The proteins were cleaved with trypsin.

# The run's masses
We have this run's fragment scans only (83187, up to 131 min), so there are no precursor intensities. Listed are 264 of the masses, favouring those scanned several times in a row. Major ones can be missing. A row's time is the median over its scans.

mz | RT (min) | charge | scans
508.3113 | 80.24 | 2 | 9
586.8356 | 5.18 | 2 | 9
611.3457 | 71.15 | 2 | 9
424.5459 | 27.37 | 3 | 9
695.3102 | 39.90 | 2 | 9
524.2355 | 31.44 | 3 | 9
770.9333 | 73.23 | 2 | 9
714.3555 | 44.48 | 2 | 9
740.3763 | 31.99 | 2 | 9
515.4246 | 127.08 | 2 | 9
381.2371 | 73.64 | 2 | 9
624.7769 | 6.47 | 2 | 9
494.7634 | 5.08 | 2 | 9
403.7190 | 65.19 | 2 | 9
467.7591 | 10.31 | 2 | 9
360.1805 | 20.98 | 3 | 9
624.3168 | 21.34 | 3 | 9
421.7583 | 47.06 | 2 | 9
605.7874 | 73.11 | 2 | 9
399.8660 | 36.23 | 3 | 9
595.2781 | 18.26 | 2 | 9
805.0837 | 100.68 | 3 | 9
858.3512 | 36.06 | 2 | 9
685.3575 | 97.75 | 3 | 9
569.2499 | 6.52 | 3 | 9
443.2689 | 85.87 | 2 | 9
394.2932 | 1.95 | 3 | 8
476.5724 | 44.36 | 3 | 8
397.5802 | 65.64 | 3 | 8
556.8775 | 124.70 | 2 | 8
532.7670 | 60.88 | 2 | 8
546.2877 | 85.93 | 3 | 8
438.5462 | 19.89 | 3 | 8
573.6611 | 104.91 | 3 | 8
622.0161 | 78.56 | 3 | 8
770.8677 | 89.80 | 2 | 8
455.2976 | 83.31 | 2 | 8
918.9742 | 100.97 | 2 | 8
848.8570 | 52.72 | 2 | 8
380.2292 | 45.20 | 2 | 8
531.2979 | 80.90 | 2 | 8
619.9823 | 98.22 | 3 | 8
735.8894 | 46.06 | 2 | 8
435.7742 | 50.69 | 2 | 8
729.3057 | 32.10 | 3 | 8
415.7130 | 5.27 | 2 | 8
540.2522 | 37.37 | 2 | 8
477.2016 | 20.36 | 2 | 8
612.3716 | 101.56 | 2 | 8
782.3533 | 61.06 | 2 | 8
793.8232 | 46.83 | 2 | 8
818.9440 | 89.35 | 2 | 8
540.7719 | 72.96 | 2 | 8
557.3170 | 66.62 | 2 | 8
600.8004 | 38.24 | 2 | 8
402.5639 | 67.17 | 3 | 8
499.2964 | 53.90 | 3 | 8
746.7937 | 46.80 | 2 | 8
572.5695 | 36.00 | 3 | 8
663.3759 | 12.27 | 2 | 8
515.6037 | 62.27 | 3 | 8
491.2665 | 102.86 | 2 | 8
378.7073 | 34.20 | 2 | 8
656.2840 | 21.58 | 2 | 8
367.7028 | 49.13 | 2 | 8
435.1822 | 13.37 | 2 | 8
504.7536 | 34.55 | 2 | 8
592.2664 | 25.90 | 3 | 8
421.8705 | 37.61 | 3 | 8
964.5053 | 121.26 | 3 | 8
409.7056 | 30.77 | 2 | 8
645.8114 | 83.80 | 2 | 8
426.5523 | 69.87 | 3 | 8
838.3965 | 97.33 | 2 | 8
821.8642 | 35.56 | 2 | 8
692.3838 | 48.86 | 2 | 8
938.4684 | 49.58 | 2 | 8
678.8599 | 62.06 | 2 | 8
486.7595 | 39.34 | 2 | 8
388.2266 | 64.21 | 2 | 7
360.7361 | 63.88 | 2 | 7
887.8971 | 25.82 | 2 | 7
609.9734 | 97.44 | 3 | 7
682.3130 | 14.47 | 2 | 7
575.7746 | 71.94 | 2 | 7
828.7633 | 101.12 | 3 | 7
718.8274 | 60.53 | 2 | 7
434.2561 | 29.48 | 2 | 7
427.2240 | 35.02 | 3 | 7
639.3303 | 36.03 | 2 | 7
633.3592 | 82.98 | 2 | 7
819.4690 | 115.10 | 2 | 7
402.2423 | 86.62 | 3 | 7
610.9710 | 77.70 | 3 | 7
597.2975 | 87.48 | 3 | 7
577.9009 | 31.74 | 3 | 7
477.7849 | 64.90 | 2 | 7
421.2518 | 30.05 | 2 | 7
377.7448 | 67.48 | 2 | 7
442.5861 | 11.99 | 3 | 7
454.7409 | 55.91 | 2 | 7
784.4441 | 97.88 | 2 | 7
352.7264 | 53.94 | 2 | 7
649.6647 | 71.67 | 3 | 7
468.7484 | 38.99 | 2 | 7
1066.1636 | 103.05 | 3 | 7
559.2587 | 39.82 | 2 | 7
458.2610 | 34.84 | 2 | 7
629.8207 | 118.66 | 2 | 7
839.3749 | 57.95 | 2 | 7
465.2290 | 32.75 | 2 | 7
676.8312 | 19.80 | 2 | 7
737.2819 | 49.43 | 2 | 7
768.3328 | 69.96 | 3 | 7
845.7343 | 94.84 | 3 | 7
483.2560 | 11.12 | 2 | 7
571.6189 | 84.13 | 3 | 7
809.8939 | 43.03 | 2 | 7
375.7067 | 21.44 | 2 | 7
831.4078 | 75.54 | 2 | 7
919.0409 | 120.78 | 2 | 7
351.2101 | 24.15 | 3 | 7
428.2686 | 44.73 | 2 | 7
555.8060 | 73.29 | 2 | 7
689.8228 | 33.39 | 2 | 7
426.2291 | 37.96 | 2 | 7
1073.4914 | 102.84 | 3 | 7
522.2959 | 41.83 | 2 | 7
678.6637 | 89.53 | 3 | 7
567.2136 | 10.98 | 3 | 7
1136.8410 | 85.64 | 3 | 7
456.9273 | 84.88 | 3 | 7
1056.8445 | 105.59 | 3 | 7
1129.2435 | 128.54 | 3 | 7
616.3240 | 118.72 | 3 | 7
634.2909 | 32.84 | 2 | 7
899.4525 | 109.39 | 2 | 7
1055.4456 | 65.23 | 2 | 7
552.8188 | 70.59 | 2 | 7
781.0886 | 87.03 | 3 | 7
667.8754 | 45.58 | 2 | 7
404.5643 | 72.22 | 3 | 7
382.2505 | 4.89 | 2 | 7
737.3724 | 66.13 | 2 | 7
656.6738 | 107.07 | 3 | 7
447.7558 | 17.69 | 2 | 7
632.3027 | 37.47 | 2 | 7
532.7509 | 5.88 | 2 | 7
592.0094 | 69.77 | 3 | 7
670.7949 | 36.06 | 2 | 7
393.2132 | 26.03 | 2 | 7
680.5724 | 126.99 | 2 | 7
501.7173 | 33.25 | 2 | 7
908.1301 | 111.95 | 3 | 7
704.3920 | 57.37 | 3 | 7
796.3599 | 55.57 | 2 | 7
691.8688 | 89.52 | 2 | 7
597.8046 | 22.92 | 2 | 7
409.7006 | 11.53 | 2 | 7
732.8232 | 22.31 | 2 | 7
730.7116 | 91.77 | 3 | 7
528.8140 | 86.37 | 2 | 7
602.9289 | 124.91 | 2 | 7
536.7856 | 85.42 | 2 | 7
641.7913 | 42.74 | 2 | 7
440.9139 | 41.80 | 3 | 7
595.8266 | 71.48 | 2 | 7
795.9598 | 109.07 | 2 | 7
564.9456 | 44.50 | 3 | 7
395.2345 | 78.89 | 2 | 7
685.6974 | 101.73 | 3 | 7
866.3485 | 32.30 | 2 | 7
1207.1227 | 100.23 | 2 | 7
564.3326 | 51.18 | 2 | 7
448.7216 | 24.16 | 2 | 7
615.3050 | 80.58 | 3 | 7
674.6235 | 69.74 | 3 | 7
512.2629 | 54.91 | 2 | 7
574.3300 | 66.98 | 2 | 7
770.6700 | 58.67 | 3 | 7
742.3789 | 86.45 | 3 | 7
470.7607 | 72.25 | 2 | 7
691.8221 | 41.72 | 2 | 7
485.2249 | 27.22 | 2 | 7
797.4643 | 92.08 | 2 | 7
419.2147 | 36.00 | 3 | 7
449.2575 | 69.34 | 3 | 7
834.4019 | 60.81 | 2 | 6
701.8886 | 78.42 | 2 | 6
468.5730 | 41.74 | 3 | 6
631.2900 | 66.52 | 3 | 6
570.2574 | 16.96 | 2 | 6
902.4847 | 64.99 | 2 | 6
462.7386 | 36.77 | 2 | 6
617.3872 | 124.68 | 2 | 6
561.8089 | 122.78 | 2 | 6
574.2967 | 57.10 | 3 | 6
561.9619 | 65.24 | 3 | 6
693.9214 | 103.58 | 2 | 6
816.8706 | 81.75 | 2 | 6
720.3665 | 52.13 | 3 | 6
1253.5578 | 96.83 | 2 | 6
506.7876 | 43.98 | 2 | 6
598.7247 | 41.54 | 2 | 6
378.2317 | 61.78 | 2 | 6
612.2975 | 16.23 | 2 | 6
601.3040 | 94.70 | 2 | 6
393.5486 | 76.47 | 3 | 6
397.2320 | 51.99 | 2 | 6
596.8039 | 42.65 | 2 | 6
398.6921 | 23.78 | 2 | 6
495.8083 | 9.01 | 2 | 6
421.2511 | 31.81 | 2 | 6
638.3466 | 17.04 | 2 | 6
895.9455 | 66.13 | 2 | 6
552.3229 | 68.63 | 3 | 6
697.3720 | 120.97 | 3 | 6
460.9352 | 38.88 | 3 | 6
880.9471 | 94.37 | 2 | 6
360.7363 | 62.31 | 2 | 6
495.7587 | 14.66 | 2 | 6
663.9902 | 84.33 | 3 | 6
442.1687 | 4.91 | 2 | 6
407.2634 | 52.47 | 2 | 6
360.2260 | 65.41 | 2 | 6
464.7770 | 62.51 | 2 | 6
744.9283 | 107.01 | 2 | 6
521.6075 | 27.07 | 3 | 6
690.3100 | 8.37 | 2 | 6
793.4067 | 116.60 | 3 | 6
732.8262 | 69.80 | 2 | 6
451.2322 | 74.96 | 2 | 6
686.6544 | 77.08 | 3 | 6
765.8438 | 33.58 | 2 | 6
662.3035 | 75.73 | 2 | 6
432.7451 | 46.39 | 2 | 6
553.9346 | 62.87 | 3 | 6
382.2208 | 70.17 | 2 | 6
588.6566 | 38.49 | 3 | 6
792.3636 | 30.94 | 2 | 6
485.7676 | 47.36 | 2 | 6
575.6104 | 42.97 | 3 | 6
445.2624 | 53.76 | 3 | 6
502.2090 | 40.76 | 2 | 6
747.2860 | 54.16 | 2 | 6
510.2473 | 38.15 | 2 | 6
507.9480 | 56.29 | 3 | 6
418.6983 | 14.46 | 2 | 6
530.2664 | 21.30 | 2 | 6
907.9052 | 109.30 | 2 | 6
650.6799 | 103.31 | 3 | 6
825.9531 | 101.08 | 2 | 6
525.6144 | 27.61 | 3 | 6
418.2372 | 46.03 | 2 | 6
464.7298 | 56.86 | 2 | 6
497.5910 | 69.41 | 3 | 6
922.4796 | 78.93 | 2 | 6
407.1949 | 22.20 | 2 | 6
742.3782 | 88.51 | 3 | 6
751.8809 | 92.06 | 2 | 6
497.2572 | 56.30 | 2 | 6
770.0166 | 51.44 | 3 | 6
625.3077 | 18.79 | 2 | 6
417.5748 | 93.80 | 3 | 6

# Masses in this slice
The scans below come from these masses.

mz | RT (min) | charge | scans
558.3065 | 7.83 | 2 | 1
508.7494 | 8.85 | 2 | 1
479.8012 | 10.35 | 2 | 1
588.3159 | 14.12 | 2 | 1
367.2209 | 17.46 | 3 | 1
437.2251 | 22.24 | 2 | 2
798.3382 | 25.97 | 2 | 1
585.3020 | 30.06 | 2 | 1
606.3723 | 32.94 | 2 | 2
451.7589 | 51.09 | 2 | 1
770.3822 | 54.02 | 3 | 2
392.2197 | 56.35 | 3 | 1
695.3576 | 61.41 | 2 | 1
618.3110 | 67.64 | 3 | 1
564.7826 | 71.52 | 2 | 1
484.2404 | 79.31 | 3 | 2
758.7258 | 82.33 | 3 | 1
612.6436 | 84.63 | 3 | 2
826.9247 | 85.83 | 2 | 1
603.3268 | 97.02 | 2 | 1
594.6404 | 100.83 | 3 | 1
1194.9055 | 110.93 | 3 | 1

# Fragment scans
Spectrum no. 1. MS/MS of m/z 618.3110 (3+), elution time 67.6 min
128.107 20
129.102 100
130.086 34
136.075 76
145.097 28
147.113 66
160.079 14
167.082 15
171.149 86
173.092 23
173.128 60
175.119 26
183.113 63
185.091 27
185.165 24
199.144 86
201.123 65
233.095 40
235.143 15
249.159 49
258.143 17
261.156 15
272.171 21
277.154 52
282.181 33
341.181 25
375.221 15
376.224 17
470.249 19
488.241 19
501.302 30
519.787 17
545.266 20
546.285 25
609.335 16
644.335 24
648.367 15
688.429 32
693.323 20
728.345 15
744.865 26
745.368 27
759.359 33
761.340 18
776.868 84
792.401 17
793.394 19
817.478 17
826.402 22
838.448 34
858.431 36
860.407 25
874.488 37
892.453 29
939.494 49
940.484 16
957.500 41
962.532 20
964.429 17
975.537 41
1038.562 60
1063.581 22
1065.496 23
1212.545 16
Matches:
1) VTVPDKFTGDVM[+15.9949]GDLNK at M+1 (99%)
Annotated peaks: y1-H2O 129.102, y1-NH3 130.086, y1 147.113, a2 173.128, b2-H2O 183.113, b2 201.123, y2 261.156, b3-H2O 282.181, internal PDK 341.181, y5 546.285, y6 693.323, y13++ 728.345, y14-CH4SO++ 744.865, y14-CH4SO++ 13C 745.368, y14++ 776.868, y7 792.401, y15++ 826.402, y9 964.429, y10 1065.496, y11 1212.545

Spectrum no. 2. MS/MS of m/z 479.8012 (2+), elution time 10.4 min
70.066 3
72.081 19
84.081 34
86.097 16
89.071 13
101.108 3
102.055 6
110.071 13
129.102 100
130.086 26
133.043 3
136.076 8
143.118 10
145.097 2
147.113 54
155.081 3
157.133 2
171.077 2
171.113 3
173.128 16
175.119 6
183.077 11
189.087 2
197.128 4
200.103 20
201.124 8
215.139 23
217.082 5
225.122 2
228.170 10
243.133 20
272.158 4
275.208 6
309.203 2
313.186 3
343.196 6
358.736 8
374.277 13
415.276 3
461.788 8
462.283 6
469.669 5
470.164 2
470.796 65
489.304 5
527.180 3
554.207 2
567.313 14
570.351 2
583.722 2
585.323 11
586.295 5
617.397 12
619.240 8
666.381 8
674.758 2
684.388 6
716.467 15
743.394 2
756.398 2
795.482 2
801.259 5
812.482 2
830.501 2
Matches:
1) ELVKDVKK (98%)
Annotated peaks: imm(V) 72.081, imm(K-NH3) 84.081, imm(L/I) 86.097, imm(K) 101.108, a1 102.055, y1-H2O 129.102, y1-NH3 130.086, y1 147.113, a2 215.139, b2-H2O 225.122, internal VK 228.170, b2 243.133, y2 275.208, y5++ 309.203, internal VKD 343.196, y6++ 358.736, y3 374.277, y7++ 415.276, p-H2O++ 470.796, y4 489.304, b5-H2O 567.313, b5 585.323, y5 617.397, b6-H2O 666.381, b6 684.388, y6 716.467, b7 812.482

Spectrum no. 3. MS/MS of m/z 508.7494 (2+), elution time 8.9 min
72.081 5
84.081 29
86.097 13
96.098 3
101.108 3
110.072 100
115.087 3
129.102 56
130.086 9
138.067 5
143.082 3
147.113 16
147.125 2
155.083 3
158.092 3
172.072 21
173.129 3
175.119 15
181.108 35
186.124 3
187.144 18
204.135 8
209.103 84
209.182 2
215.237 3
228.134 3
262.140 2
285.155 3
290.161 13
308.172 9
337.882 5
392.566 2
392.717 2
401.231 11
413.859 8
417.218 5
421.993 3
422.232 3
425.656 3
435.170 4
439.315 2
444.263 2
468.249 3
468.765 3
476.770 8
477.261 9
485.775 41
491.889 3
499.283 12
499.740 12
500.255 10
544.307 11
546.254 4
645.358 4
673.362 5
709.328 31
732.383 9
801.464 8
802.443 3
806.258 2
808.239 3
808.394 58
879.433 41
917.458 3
Matches:
1) HAVYENQR (99%)
Annotated peaks: imm(V) 72.081, imm(H) 110.072, y1-NH3 158.092, y1 175.119, a2 181.108, b2 209.103, b3-H2O 290.161, b3 308.172, y3 417.218, p-H2O++ 499.740, y5 709.328, y6 808.394, y7 879.433

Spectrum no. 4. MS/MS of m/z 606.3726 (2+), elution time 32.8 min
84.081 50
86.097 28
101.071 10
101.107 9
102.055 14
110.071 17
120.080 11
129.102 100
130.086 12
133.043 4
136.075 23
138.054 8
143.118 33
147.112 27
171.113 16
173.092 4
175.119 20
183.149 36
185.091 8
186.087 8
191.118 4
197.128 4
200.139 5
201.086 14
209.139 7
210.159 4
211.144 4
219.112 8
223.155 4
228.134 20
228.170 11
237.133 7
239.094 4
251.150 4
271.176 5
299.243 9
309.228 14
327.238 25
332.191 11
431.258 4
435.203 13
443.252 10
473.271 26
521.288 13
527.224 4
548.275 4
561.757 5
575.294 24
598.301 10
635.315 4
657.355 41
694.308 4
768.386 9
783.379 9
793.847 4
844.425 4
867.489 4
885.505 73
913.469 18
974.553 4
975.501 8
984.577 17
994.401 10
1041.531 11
Matches:
1) KVVPAALEKEK (40%)
2) something unlisted (60%)
Annotated peaks: imm(K-NH3) 84.081, imm(L/I) 86.097, a1 101.107, imm(E) 102.055, y1-H2O 129.102, y1-NH3 130.086, y1 147.112, b2-H2O 210.159, b2-NH3 211.144, b2 228.170, a3 299.243, b3-H2O 309.228, b3 327.238, y8++ 443.252, y8-H2O 867.489, y8 885.505, y9 984.577
Likely co-fragmented peptide: GLGAGAQPEVGQK (2+, m/z 606.32): b2 171.113, b3 228.134, y3 332.191, y4 431.258, y6 657.355, y9 913.469, y11 1041.531

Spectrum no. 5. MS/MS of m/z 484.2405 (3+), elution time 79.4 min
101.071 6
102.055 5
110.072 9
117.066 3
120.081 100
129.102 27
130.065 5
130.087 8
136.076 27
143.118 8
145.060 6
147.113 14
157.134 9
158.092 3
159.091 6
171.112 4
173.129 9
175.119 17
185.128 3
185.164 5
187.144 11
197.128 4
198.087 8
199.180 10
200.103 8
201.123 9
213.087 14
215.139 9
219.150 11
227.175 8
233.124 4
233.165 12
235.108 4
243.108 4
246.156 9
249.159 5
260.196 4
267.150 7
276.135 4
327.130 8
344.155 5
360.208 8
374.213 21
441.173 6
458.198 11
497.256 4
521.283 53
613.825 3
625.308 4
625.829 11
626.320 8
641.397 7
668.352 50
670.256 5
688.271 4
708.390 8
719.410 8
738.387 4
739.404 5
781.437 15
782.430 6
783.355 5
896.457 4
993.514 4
Matches:
1) GSAQNPDIFFQAR (99%)
Annotated peaks: imm(Q) 101.071, a2 117.066, imm(F) 120.081, b2 145.060, y1-NH3 158.092, y1 175.119, b3-H2O 198.087, internal AQ 200.103, internal PD 213.087, internal QN 243.108, y2 246.156, internal FQ 276.135, b4-NH3 327.130, b4 344.155, y3 374.213, b5-NH3 441.173, b5 458.198, y8++ 497.256, y4 521.283, y5 668.352, y6 781.437, b8 783.355, y7 896.457, y8 993.514

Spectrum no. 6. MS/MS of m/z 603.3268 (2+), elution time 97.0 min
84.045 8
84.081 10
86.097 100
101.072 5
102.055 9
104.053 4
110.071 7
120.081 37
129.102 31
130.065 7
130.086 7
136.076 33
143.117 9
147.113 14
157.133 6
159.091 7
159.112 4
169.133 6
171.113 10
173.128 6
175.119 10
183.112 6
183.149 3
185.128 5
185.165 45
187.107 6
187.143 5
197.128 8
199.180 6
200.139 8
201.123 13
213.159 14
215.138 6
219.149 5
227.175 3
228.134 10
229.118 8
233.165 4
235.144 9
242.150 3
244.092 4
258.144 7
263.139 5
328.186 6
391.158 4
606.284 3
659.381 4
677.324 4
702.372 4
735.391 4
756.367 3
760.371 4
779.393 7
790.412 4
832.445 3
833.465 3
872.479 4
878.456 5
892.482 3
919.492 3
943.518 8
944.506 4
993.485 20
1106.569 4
Matches:
1) VLDVNEFLEK (99%)
Annotated peaks: imm(E-H2O) 84.045, imm(K-NH3) 84.081, imm(L/I) 86.097, imm(E) 102.055, imm(F) 120.081, y1-H2O 129.102, y1-NH3 130.086, y1 147.113, a2 185.165, internal LD-CO 201.123, b2 213.159, internal LD 229.118, internal NE 244.092, y2-H2O 258.144, b3 328.186, internal NEF 391.158, y6 779.393, y7 878.456, y8 993.485, y9 1106.569

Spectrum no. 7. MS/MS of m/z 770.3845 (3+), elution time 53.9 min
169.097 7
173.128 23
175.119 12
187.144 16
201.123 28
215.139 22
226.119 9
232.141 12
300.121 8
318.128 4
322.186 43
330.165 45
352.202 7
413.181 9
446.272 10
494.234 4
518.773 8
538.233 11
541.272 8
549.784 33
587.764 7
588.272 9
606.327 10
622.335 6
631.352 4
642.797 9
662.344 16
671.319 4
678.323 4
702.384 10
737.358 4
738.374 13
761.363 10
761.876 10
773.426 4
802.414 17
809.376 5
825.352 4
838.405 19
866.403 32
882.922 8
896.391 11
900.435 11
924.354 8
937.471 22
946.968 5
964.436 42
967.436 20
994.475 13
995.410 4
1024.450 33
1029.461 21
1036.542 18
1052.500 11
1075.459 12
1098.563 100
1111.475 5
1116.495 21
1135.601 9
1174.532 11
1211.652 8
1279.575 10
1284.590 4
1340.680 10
Matches:
1) TSEVKNDGDEVVVVTDKGDFR (90%)
Annotated peaks: y1 175.119, b3-H2O 300.121, b3 318.128, y2 322.186, b6++ 330.165, y4 494.234, y9++ 518.773, b10++ 538.233, b11++ 587.764, y5 622.335, b13-NH3++ 678.323, y6 737.358, y7 838.405, y16++ 882.922, y8 937.471, y17++ 946.968, b19++ 994.475, y9 1036.542, y19-NH3++ 1052.500, b10 1075.459, y10 1135.601, b11 1174.532
Likely co-fragmented peptide: TVELPNNAATQGAVR (2+, m/z 770.91): b2 201.123, y6 631.352, y7 702.384, y8 773.426, y11 1098.563, y12 1211.652

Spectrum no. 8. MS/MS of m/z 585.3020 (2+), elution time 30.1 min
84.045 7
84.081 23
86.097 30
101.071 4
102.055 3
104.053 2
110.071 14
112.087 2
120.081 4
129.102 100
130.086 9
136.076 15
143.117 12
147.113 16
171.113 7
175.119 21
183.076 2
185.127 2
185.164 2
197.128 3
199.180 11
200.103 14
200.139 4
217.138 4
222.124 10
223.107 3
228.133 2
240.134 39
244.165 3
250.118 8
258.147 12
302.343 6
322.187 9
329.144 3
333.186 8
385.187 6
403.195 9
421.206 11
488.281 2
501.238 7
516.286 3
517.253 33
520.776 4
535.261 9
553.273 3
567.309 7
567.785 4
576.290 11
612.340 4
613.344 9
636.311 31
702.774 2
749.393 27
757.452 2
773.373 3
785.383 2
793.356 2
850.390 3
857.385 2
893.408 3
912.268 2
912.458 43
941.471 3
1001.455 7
Matches:
1) KEYLSDMKR (55%)
2) something unlisted (45%)
Annotated peaks: imm(E-H2O) 84.045, imm(K-NH3) 84.081, imm(L/I) 86.097, imm(E) 102.055, imm(M) 104.053, imm(R-NH3) 112.087, imm(Y) 136.076, y1 175.119, b2-H2O 240.134, b2 258.147, b3-H2O 403.195, b3 421.206, b4-H2O 516.286, p-H2O++ 576.290, y5 636.311, y6 749.393, y7 912.458

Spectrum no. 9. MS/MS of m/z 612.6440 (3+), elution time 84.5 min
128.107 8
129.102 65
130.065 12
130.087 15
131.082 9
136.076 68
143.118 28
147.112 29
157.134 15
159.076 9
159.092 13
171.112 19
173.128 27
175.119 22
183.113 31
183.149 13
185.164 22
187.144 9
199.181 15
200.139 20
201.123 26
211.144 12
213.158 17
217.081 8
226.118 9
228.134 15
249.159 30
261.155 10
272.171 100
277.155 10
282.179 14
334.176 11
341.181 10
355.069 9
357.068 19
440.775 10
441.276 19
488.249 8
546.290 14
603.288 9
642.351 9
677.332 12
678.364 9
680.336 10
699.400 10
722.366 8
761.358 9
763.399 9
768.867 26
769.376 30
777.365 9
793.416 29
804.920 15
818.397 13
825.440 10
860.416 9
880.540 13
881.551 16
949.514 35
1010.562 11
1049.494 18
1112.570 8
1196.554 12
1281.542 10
Matches:
1) VTVPDKFTGDVMGDLNK (99%)
Annotated peaks: y1-H2O 129.102, y1-NH3 130.087, y2++ 131.082, y1 147.112, a2 173.128, b2-H2O 183.113, b2 201.123, y2 261.155, b3-H2O 282.179, internal PDK 341.181, internal PDKF 488.249, y5 546.290, y6 677.332, y14++ 768.867, y15++ 818.397, y16-NH3++ 860.416, y10 1049.494, y11 1196.554

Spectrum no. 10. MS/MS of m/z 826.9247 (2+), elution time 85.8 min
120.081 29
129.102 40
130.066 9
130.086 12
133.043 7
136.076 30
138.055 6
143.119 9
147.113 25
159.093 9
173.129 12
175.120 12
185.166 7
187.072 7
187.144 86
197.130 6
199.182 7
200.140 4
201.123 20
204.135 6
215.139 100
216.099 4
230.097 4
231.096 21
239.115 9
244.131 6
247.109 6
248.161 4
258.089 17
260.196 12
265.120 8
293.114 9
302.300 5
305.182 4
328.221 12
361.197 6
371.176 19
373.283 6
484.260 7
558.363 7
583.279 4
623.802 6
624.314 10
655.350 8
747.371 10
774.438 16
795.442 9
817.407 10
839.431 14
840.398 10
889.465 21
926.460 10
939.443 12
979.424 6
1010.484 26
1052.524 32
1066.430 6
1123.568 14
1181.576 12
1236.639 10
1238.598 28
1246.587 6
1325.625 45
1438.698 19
Matches:
1) TLLSGEYDSENAIIK (99%)
Annotated peaks: y1-H2O 129.102, y1-NH3 130.086, imm(Y) 136.076, y1 147.113, internal LS-CO 173.129, internal GE 187.072, a2 187.144, b2-H2O 197.130, internal LS 201.123, b2 215.139, y2 260.196, internal EY-CO 265.120, internal EY 293.114, b3 328.221, y3 373.283, y5 558.363, y7 774.438, y8 889.465, y9 1052.524, y10 1181.576, y11 1238.598, y12 1325.625, y13 1438.698
Likely co-fragmented peptide: GTPC[+57.0215]LIAVEQDYTGK (2+, m/z 826.40): y2 204.135, y3 305.182, y8 939.443, y9 1010.484, y10 1123.568

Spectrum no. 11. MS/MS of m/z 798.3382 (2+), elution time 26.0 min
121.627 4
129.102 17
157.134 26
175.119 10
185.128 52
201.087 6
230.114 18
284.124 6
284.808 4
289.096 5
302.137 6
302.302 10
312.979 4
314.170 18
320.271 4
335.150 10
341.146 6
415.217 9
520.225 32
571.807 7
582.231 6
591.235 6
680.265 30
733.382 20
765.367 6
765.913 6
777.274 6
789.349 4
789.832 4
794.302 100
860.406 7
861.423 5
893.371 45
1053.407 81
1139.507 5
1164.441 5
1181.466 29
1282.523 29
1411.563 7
Matches:
1) IAETQC[+57.0215]VNC[+57.0215]GQC[+57.0215]R (99%)
Annotated peaks: a2 157.134, y1 175.119, b2 185.128, internal AE 201.087, internal TQ 230.114, internal AET-H2O 284.124, internal QC[+57.0215] 289.096, internal AET 302.137, b3 314.170, y2 335.150, b4 415.217, y4 520.225, y9++ 591.235, y5 680.265, y6-NH3 777.274, p-H2O++ 789.349, p-NH3++ 789.832, y6 794.302, y7 893.371, y8 1053.407, y9-NH3 1164.441, y9 1181.466, y10 1282.523, y11 1411.563

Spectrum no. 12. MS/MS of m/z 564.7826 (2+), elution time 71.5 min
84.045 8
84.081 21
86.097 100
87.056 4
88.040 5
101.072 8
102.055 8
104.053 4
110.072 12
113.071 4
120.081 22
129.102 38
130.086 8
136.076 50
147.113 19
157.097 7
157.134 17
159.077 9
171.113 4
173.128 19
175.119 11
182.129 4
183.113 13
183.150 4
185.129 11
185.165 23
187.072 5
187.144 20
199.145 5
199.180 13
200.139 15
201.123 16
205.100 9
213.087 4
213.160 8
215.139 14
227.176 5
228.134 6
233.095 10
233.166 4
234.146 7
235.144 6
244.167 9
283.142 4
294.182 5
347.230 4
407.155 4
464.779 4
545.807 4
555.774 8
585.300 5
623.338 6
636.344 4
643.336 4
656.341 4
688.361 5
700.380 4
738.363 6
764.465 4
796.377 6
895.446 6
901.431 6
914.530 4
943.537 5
Matches:
1) QVYDFELSK (99%)
Annotated peaks: imm(E-H2O) 84.045, imm(K-NH3) 84.081, imm(L/I) 86.097, imm(D) 88.040, a1 101.072, imm(E) 102.055, imm(F) 120.081, y1-H2O 129.102, y1-NH3 130.086, imm(Y) 136.076, y1 147.113, a2 200.139, b2 228.134, y2 234.146, y3 347.230, p-H2O++ 555.774, y5 623.338, y6 738.363, y7 901.431

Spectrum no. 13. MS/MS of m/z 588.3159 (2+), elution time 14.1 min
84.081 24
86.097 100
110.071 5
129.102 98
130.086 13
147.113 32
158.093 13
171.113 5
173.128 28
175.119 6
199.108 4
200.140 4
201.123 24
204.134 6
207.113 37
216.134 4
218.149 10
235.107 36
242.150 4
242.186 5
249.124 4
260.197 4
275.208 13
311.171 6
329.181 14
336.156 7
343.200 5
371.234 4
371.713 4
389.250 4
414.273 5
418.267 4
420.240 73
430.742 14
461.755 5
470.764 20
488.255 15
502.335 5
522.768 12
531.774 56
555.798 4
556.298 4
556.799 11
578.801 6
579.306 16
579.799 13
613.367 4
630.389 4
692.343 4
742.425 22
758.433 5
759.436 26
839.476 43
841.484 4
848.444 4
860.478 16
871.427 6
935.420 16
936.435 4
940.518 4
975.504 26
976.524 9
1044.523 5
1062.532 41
Matches:
1) ISDTEQLNKK (99%)
Annotated peaks: imm(K-NH3) 84.081, imm(L/I) 86.097, y1-H2O 129.102, y1-NH3 130.086, y1 147.113, a2 173.128, b2 201.123, internal QL 242.150, y2 275.208, y6-NH3++ 371.713, y3 389.250, y7++ 430.742, y8++ 488.255, y4 502.335, y9-H2O++ 522.768, y9++ 531.774, p-H2O++ 579.306, p-NH3++ 579.799, y5-NH3 613.367, y5 630.389, y6 759.436, y7 860.478, y8 975.504, y9-H2O 1044.523, y9 1062.532

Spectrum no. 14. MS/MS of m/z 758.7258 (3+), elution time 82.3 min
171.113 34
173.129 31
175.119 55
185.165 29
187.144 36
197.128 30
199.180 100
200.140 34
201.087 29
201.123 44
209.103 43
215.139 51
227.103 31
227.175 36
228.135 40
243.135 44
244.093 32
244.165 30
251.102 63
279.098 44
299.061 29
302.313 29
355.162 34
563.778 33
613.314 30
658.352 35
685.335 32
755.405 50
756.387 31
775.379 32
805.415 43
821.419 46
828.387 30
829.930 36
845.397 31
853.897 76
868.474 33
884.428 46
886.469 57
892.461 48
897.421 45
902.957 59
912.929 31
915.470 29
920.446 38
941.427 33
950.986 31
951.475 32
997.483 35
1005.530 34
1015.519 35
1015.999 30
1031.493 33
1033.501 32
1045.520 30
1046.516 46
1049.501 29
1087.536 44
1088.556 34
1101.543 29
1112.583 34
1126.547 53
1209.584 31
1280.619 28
Matches: unknown

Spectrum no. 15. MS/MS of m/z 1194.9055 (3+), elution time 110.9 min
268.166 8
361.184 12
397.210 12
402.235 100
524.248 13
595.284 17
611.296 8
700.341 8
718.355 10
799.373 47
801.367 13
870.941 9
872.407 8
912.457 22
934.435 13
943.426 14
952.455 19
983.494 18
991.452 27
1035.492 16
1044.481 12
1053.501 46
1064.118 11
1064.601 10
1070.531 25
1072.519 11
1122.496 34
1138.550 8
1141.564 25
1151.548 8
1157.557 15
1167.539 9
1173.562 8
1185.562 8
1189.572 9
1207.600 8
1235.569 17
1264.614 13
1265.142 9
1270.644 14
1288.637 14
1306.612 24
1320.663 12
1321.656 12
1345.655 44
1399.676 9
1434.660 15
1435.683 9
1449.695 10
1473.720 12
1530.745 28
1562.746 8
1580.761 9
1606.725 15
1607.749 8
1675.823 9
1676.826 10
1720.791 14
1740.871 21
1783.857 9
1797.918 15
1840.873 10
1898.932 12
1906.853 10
Matches:
1) TPGHPEYGLTPGIEMTTGPLGQGFASAIGFAYGER at M+3 (90%)
Annotated peaks: internal PGI 268.166, y3 361.184, internal PGIE 397.210, y4 524.248, y5 595.284, y7 799.373, y17++ 870.941, y8 912.457, b9-H2O 934.435, b9 952.455, y9 983.494, b10-H2O 1035.492, b10 1053.501, y10 1070.531, y11 1141.564, b12-H2O 1189.572, y12 1288.637, b13 1320.663, b13 13C 1321.656, y13 1345.655, b14 1449.695, y14 1473.720, y15 1530.745, b15-H2O 1562.746, b15 1580.761, y17 1740.871, y19 1898.932

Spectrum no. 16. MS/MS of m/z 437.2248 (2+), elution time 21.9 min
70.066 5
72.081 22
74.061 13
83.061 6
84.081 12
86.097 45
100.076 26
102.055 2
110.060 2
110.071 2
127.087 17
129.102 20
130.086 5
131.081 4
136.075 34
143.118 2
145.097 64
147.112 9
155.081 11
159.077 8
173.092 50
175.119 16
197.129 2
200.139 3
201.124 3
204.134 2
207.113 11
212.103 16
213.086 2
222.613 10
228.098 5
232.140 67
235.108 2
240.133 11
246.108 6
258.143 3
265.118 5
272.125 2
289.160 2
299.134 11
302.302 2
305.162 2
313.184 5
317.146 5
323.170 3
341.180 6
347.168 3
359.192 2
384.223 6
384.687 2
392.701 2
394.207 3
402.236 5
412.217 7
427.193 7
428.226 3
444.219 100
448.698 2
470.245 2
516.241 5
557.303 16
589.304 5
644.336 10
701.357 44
Matches:
1) ATGSLPDGR (99%)
Annotated peaks: imm(P) 70.066, imm(T) 74.061, imm(L/I) 86.097, internal TG-CO 131.081, a2 145.097, b2-H2O 155.081, internal TG 159.077, b2 173.092, y1 175.119, internal SL 201.124, b3-H2O 212.103, internal PD 213.086, y4++ 222.613, internal TGS-H2O 228.098, y2 232.140, internal GSL-H2O 240.133, internal TGS 246.108, internal GSL 258.143, b4-H2O 299.134, b4 317.146, y3 347.168, internal TGSL 359.192, y8-H2O++ 392.701, b5-H2O 412.217, y4-NH3 427.193, y4 444.219, y5 557.303, y6 644.336, y7 701.357

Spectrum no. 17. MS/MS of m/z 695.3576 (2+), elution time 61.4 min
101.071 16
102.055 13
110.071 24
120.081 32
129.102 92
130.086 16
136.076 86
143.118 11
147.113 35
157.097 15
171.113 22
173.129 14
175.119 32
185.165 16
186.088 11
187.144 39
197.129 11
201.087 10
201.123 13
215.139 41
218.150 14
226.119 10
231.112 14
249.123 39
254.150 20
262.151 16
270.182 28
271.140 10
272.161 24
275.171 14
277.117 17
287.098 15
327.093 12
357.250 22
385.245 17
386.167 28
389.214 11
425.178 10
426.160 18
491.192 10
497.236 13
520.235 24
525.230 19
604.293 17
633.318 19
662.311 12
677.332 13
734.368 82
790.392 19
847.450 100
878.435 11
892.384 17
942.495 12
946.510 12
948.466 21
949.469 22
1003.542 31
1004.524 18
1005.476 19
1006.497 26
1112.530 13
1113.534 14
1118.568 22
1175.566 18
Matches:
1) ITGLIEDC[+57.0215]VNKQ (85%)
2) something unlisted (15%)
Annotated peaks: imm(Q) 101.071, imm(E) 102.055, a2 187.144, b2-H2O 197.129, b2 215.139, b3-H2O 254.150, b3 272.161, y2 275.171, a4 357.250, b4 385.245, y3 389.214, y7 892.384, y8 1005.476, y10 1175.566

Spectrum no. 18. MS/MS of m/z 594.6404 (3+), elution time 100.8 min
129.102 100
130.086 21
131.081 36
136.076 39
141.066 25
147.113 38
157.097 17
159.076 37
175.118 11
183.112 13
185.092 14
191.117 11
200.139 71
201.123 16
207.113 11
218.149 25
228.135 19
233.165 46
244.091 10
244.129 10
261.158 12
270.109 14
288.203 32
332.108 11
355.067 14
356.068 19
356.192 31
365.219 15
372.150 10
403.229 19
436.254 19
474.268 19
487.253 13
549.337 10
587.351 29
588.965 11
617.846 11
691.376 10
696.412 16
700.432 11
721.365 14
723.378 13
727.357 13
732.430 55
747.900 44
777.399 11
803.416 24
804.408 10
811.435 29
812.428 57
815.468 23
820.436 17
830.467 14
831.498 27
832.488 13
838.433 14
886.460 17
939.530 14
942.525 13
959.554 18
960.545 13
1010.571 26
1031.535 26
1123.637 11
Matches:
1) GTENEQLAKDFLAFAK (99%)
Annotated peaks: y1-H2O 129.102, y1-NH3 130.086, a2 131.081, b2-H2O 141.066, y1 147.113, b2 159.076, y3++ 183.112, y2-H2O 200.139, y2-NH3 201.123, y2 218.149, b3-H2O 270.109, y3 365.219, internal NEQ 372.150, y4 436.254, y5 549.337, p-NH3+++ 588.965, y11-NH3++ 617.846, y6 696.412, y13++ 747.900, y14-H2O++ 803.416, y7 811.435, y14++ 812.428, y8 939.530, y9 1010.571, y10 1123.637
Likely co-fragmented peptide: GVSEDILADLR (2+, m/z 594.32): b2 157.097, y1 175.118, b3 244.129, y2 288.203, y3 403.229, y4 474.268, y5 587.351, y6 700.432, y9 1031.535

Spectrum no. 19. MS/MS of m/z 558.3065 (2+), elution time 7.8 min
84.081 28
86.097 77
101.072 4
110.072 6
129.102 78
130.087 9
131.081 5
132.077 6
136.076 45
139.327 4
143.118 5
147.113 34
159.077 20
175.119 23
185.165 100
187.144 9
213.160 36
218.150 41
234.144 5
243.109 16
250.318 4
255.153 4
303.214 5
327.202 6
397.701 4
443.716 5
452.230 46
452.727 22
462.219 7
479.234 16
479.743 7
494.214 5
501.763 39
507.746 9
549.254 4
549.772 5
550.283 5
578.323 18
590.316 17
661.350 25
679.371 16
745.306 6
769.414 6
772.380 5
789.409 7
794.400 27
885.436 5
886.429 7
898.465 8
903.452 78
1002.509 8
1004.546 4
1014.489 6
Matches:
1) IVNQAKDEAK (99%)
Annotated peaks: imm(K-NH3) 84.081, imm(L/I) 86.097, imm(Q) 101.072, y1-H2O 129.102, y1-NH3 130.087, y1 147.113, a2 185.165, b2 213.160, y2 218.150, internal NQ 243.109, b3 327.202, y8-NH3++ 443.716, y8++ 452.230, y4 462.219, y9++ 501.763, y5 590.316, y6 661.350, b7 769.414, y7-NH3 772.380, y7 789.409, y8-H2O 885.436, y8-NH3 886.429, b8 898.465, y8 903.452, y9 1002.509

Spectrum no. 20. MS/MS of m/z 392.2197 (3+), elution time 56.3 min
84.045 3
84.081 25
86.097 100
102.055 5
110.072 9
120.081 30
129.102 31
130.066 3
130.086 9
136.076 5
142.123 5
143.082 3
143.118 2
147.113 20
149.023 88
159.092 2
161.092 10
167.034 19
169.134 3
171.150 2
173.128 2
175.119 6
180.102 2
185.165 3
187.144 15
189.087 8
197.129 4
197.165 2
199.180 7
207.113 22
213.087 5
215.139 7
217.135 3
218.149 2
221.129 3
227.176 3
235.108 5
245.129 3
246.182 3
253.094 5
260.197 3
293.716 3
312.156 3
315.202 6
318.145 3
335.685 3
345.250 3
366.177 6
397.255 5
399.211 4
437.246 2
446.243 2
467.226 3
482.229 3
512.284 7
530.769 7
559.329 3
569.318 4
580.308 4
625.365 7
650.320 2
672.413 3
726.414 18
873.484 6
Matches:
1) ITSFTIDHIK (99%)
Annotated peaks: imm(K-NH3) 84.081, imm(L/I) 86.097, imm(H) 110.072, imm(F) 120.081, y1-H2O 129.102, y1-NH3 130.086, y1 147.113, internal TS-CO 161.092, a2 187.144, internal TS 189.087, b2-H2O 197.129, internal SF-CO 207.113, b2 215.139, internal SF 235.108, internal DH 253.094, y2 260.197, internal IDH 366.177, y3 397.255, y7++ 437.246, internal TIDH 467.226, y4 512.284, y5 625.365, y6 726.414, y7 873.484

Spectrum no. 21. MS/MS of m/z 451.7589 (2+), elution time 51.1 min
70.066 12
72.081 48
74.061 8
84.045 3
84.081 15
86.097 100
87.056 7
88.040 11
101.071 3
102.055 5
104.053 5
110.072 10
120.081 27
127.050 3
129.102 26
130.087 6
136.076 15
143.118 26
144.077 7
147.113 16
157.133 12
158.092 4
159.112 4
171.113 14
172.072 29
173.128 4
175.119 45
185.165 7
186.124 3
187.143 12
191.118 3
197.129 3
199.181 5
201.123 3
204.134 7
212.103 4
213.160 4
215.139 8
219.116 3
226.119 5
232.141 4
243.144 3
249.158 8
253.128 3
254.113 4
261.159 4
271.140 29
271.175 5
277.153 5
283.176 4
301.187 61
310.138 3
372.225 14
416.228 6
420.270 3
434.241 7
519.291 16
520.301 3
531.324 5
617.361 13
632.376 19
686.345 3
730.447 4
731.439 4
Matches:
1) NGVLFAPGK (99%)
Annotated peaks: imm(P) 70.066, imm(V) 72.081, imm(K-NH3) 84.081, imm(L/I) 86.097, a1 87.056, imm(F) 120.081, y1-H2O 129.102, y1-NH3 130.087, a2 144.077, y1 147.113, b2 172.072, internal VL-CO 185.165, y2-H2O 186.124, y2 204.134, internal VL 213.160, internal APG 226.119, a3 243.144, b3-H2O 253.128, b3-NH3 254.113, internal LF 261.159, b3 271.140, y3-H2O 283.176, y3 301.187, y4 372.225, y5 519.291, y6 632.376, y7 731.439

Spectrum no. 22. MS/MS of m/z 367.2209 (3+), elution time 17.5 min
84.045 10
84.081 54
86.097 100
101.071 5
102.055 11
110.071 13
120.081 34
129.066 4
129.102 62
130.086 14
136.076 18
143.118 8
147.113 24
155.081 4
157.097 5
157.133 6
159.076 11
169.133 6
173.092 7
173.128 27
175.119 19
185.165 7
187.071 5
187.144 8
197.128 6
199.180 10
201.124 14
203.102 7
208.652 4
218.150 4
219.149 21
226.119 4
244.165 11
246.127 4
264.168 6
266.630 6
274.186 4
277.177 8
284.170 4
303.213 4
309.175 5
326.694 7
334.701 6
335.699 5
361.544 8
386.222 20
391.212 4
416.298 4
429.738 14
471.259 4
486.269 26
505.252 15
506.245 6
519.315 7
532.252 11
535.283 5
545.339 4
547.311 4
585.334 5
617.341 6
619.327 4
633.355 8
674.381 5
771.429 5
Matches:
1) KLSPEEIKR (99%)
Annotated peaks: imm(E-H2O) 84.045, imm(K-NH3) 84.081, imm(L/I) 86.097, imm(E) 102.055, y1 175.119, y3++ 208.652, y4-H2O++ 264.168, y2 303.213, p-NH3+++ 361.544, y6++ 386.222, y3 416.298, y7++ 429.738, y4 545.339, y5 674.381, y6 771.429

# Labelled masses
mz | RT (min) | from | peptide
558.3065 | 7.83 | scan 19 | IVNQAKDEAK
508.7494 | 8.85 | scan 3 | HAVYENQR
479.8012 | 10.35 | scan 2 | ELVKDVKK
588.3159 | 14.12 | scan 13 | ISDTEQLNKK
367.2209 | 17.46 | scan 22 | KLSPEEIKR
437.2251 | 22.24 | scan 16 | ATGSLPDGR
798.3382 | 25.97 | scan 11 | IAETQC[+57.0215]VNC[+57.0215]GQC[+57.0215]R
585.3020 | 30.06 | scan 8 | KEYLSDMKR (uncertain)
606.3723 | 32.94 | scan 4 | KVVPAALEKEK (only a guess)
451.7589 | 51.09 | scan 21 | NGVLFAPGK
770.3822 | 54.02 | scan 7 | TSEVKNDGDEVVVVTDKGDFR
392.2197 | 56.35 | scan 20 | ITSFTIDHIK
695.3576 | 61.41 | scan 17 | ITGLIEDC[+57.0215]VNKQ
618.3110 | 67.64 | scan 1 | VTVPDKFTGDVM[+15.9949]GDLNK at M+1
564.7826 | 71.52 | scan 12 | QVYDFELSK
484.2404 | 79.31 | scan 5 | GSAQNPDIFFQAR
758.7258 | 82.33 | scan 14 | unlabelled
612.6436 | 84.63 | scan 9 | VTVPDKFTGDVMGDLNK
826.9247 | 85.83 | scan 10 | TLLSGEYDSENAIIK
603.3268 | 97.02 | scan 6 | VLDVNEFLEK
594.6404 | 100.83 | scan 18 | GTENEQLAKDFLAFAK
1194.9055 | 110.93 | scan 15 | TPGHPEYGLTPGIEMTTGPLGQGFASAIGFAYGER at M+3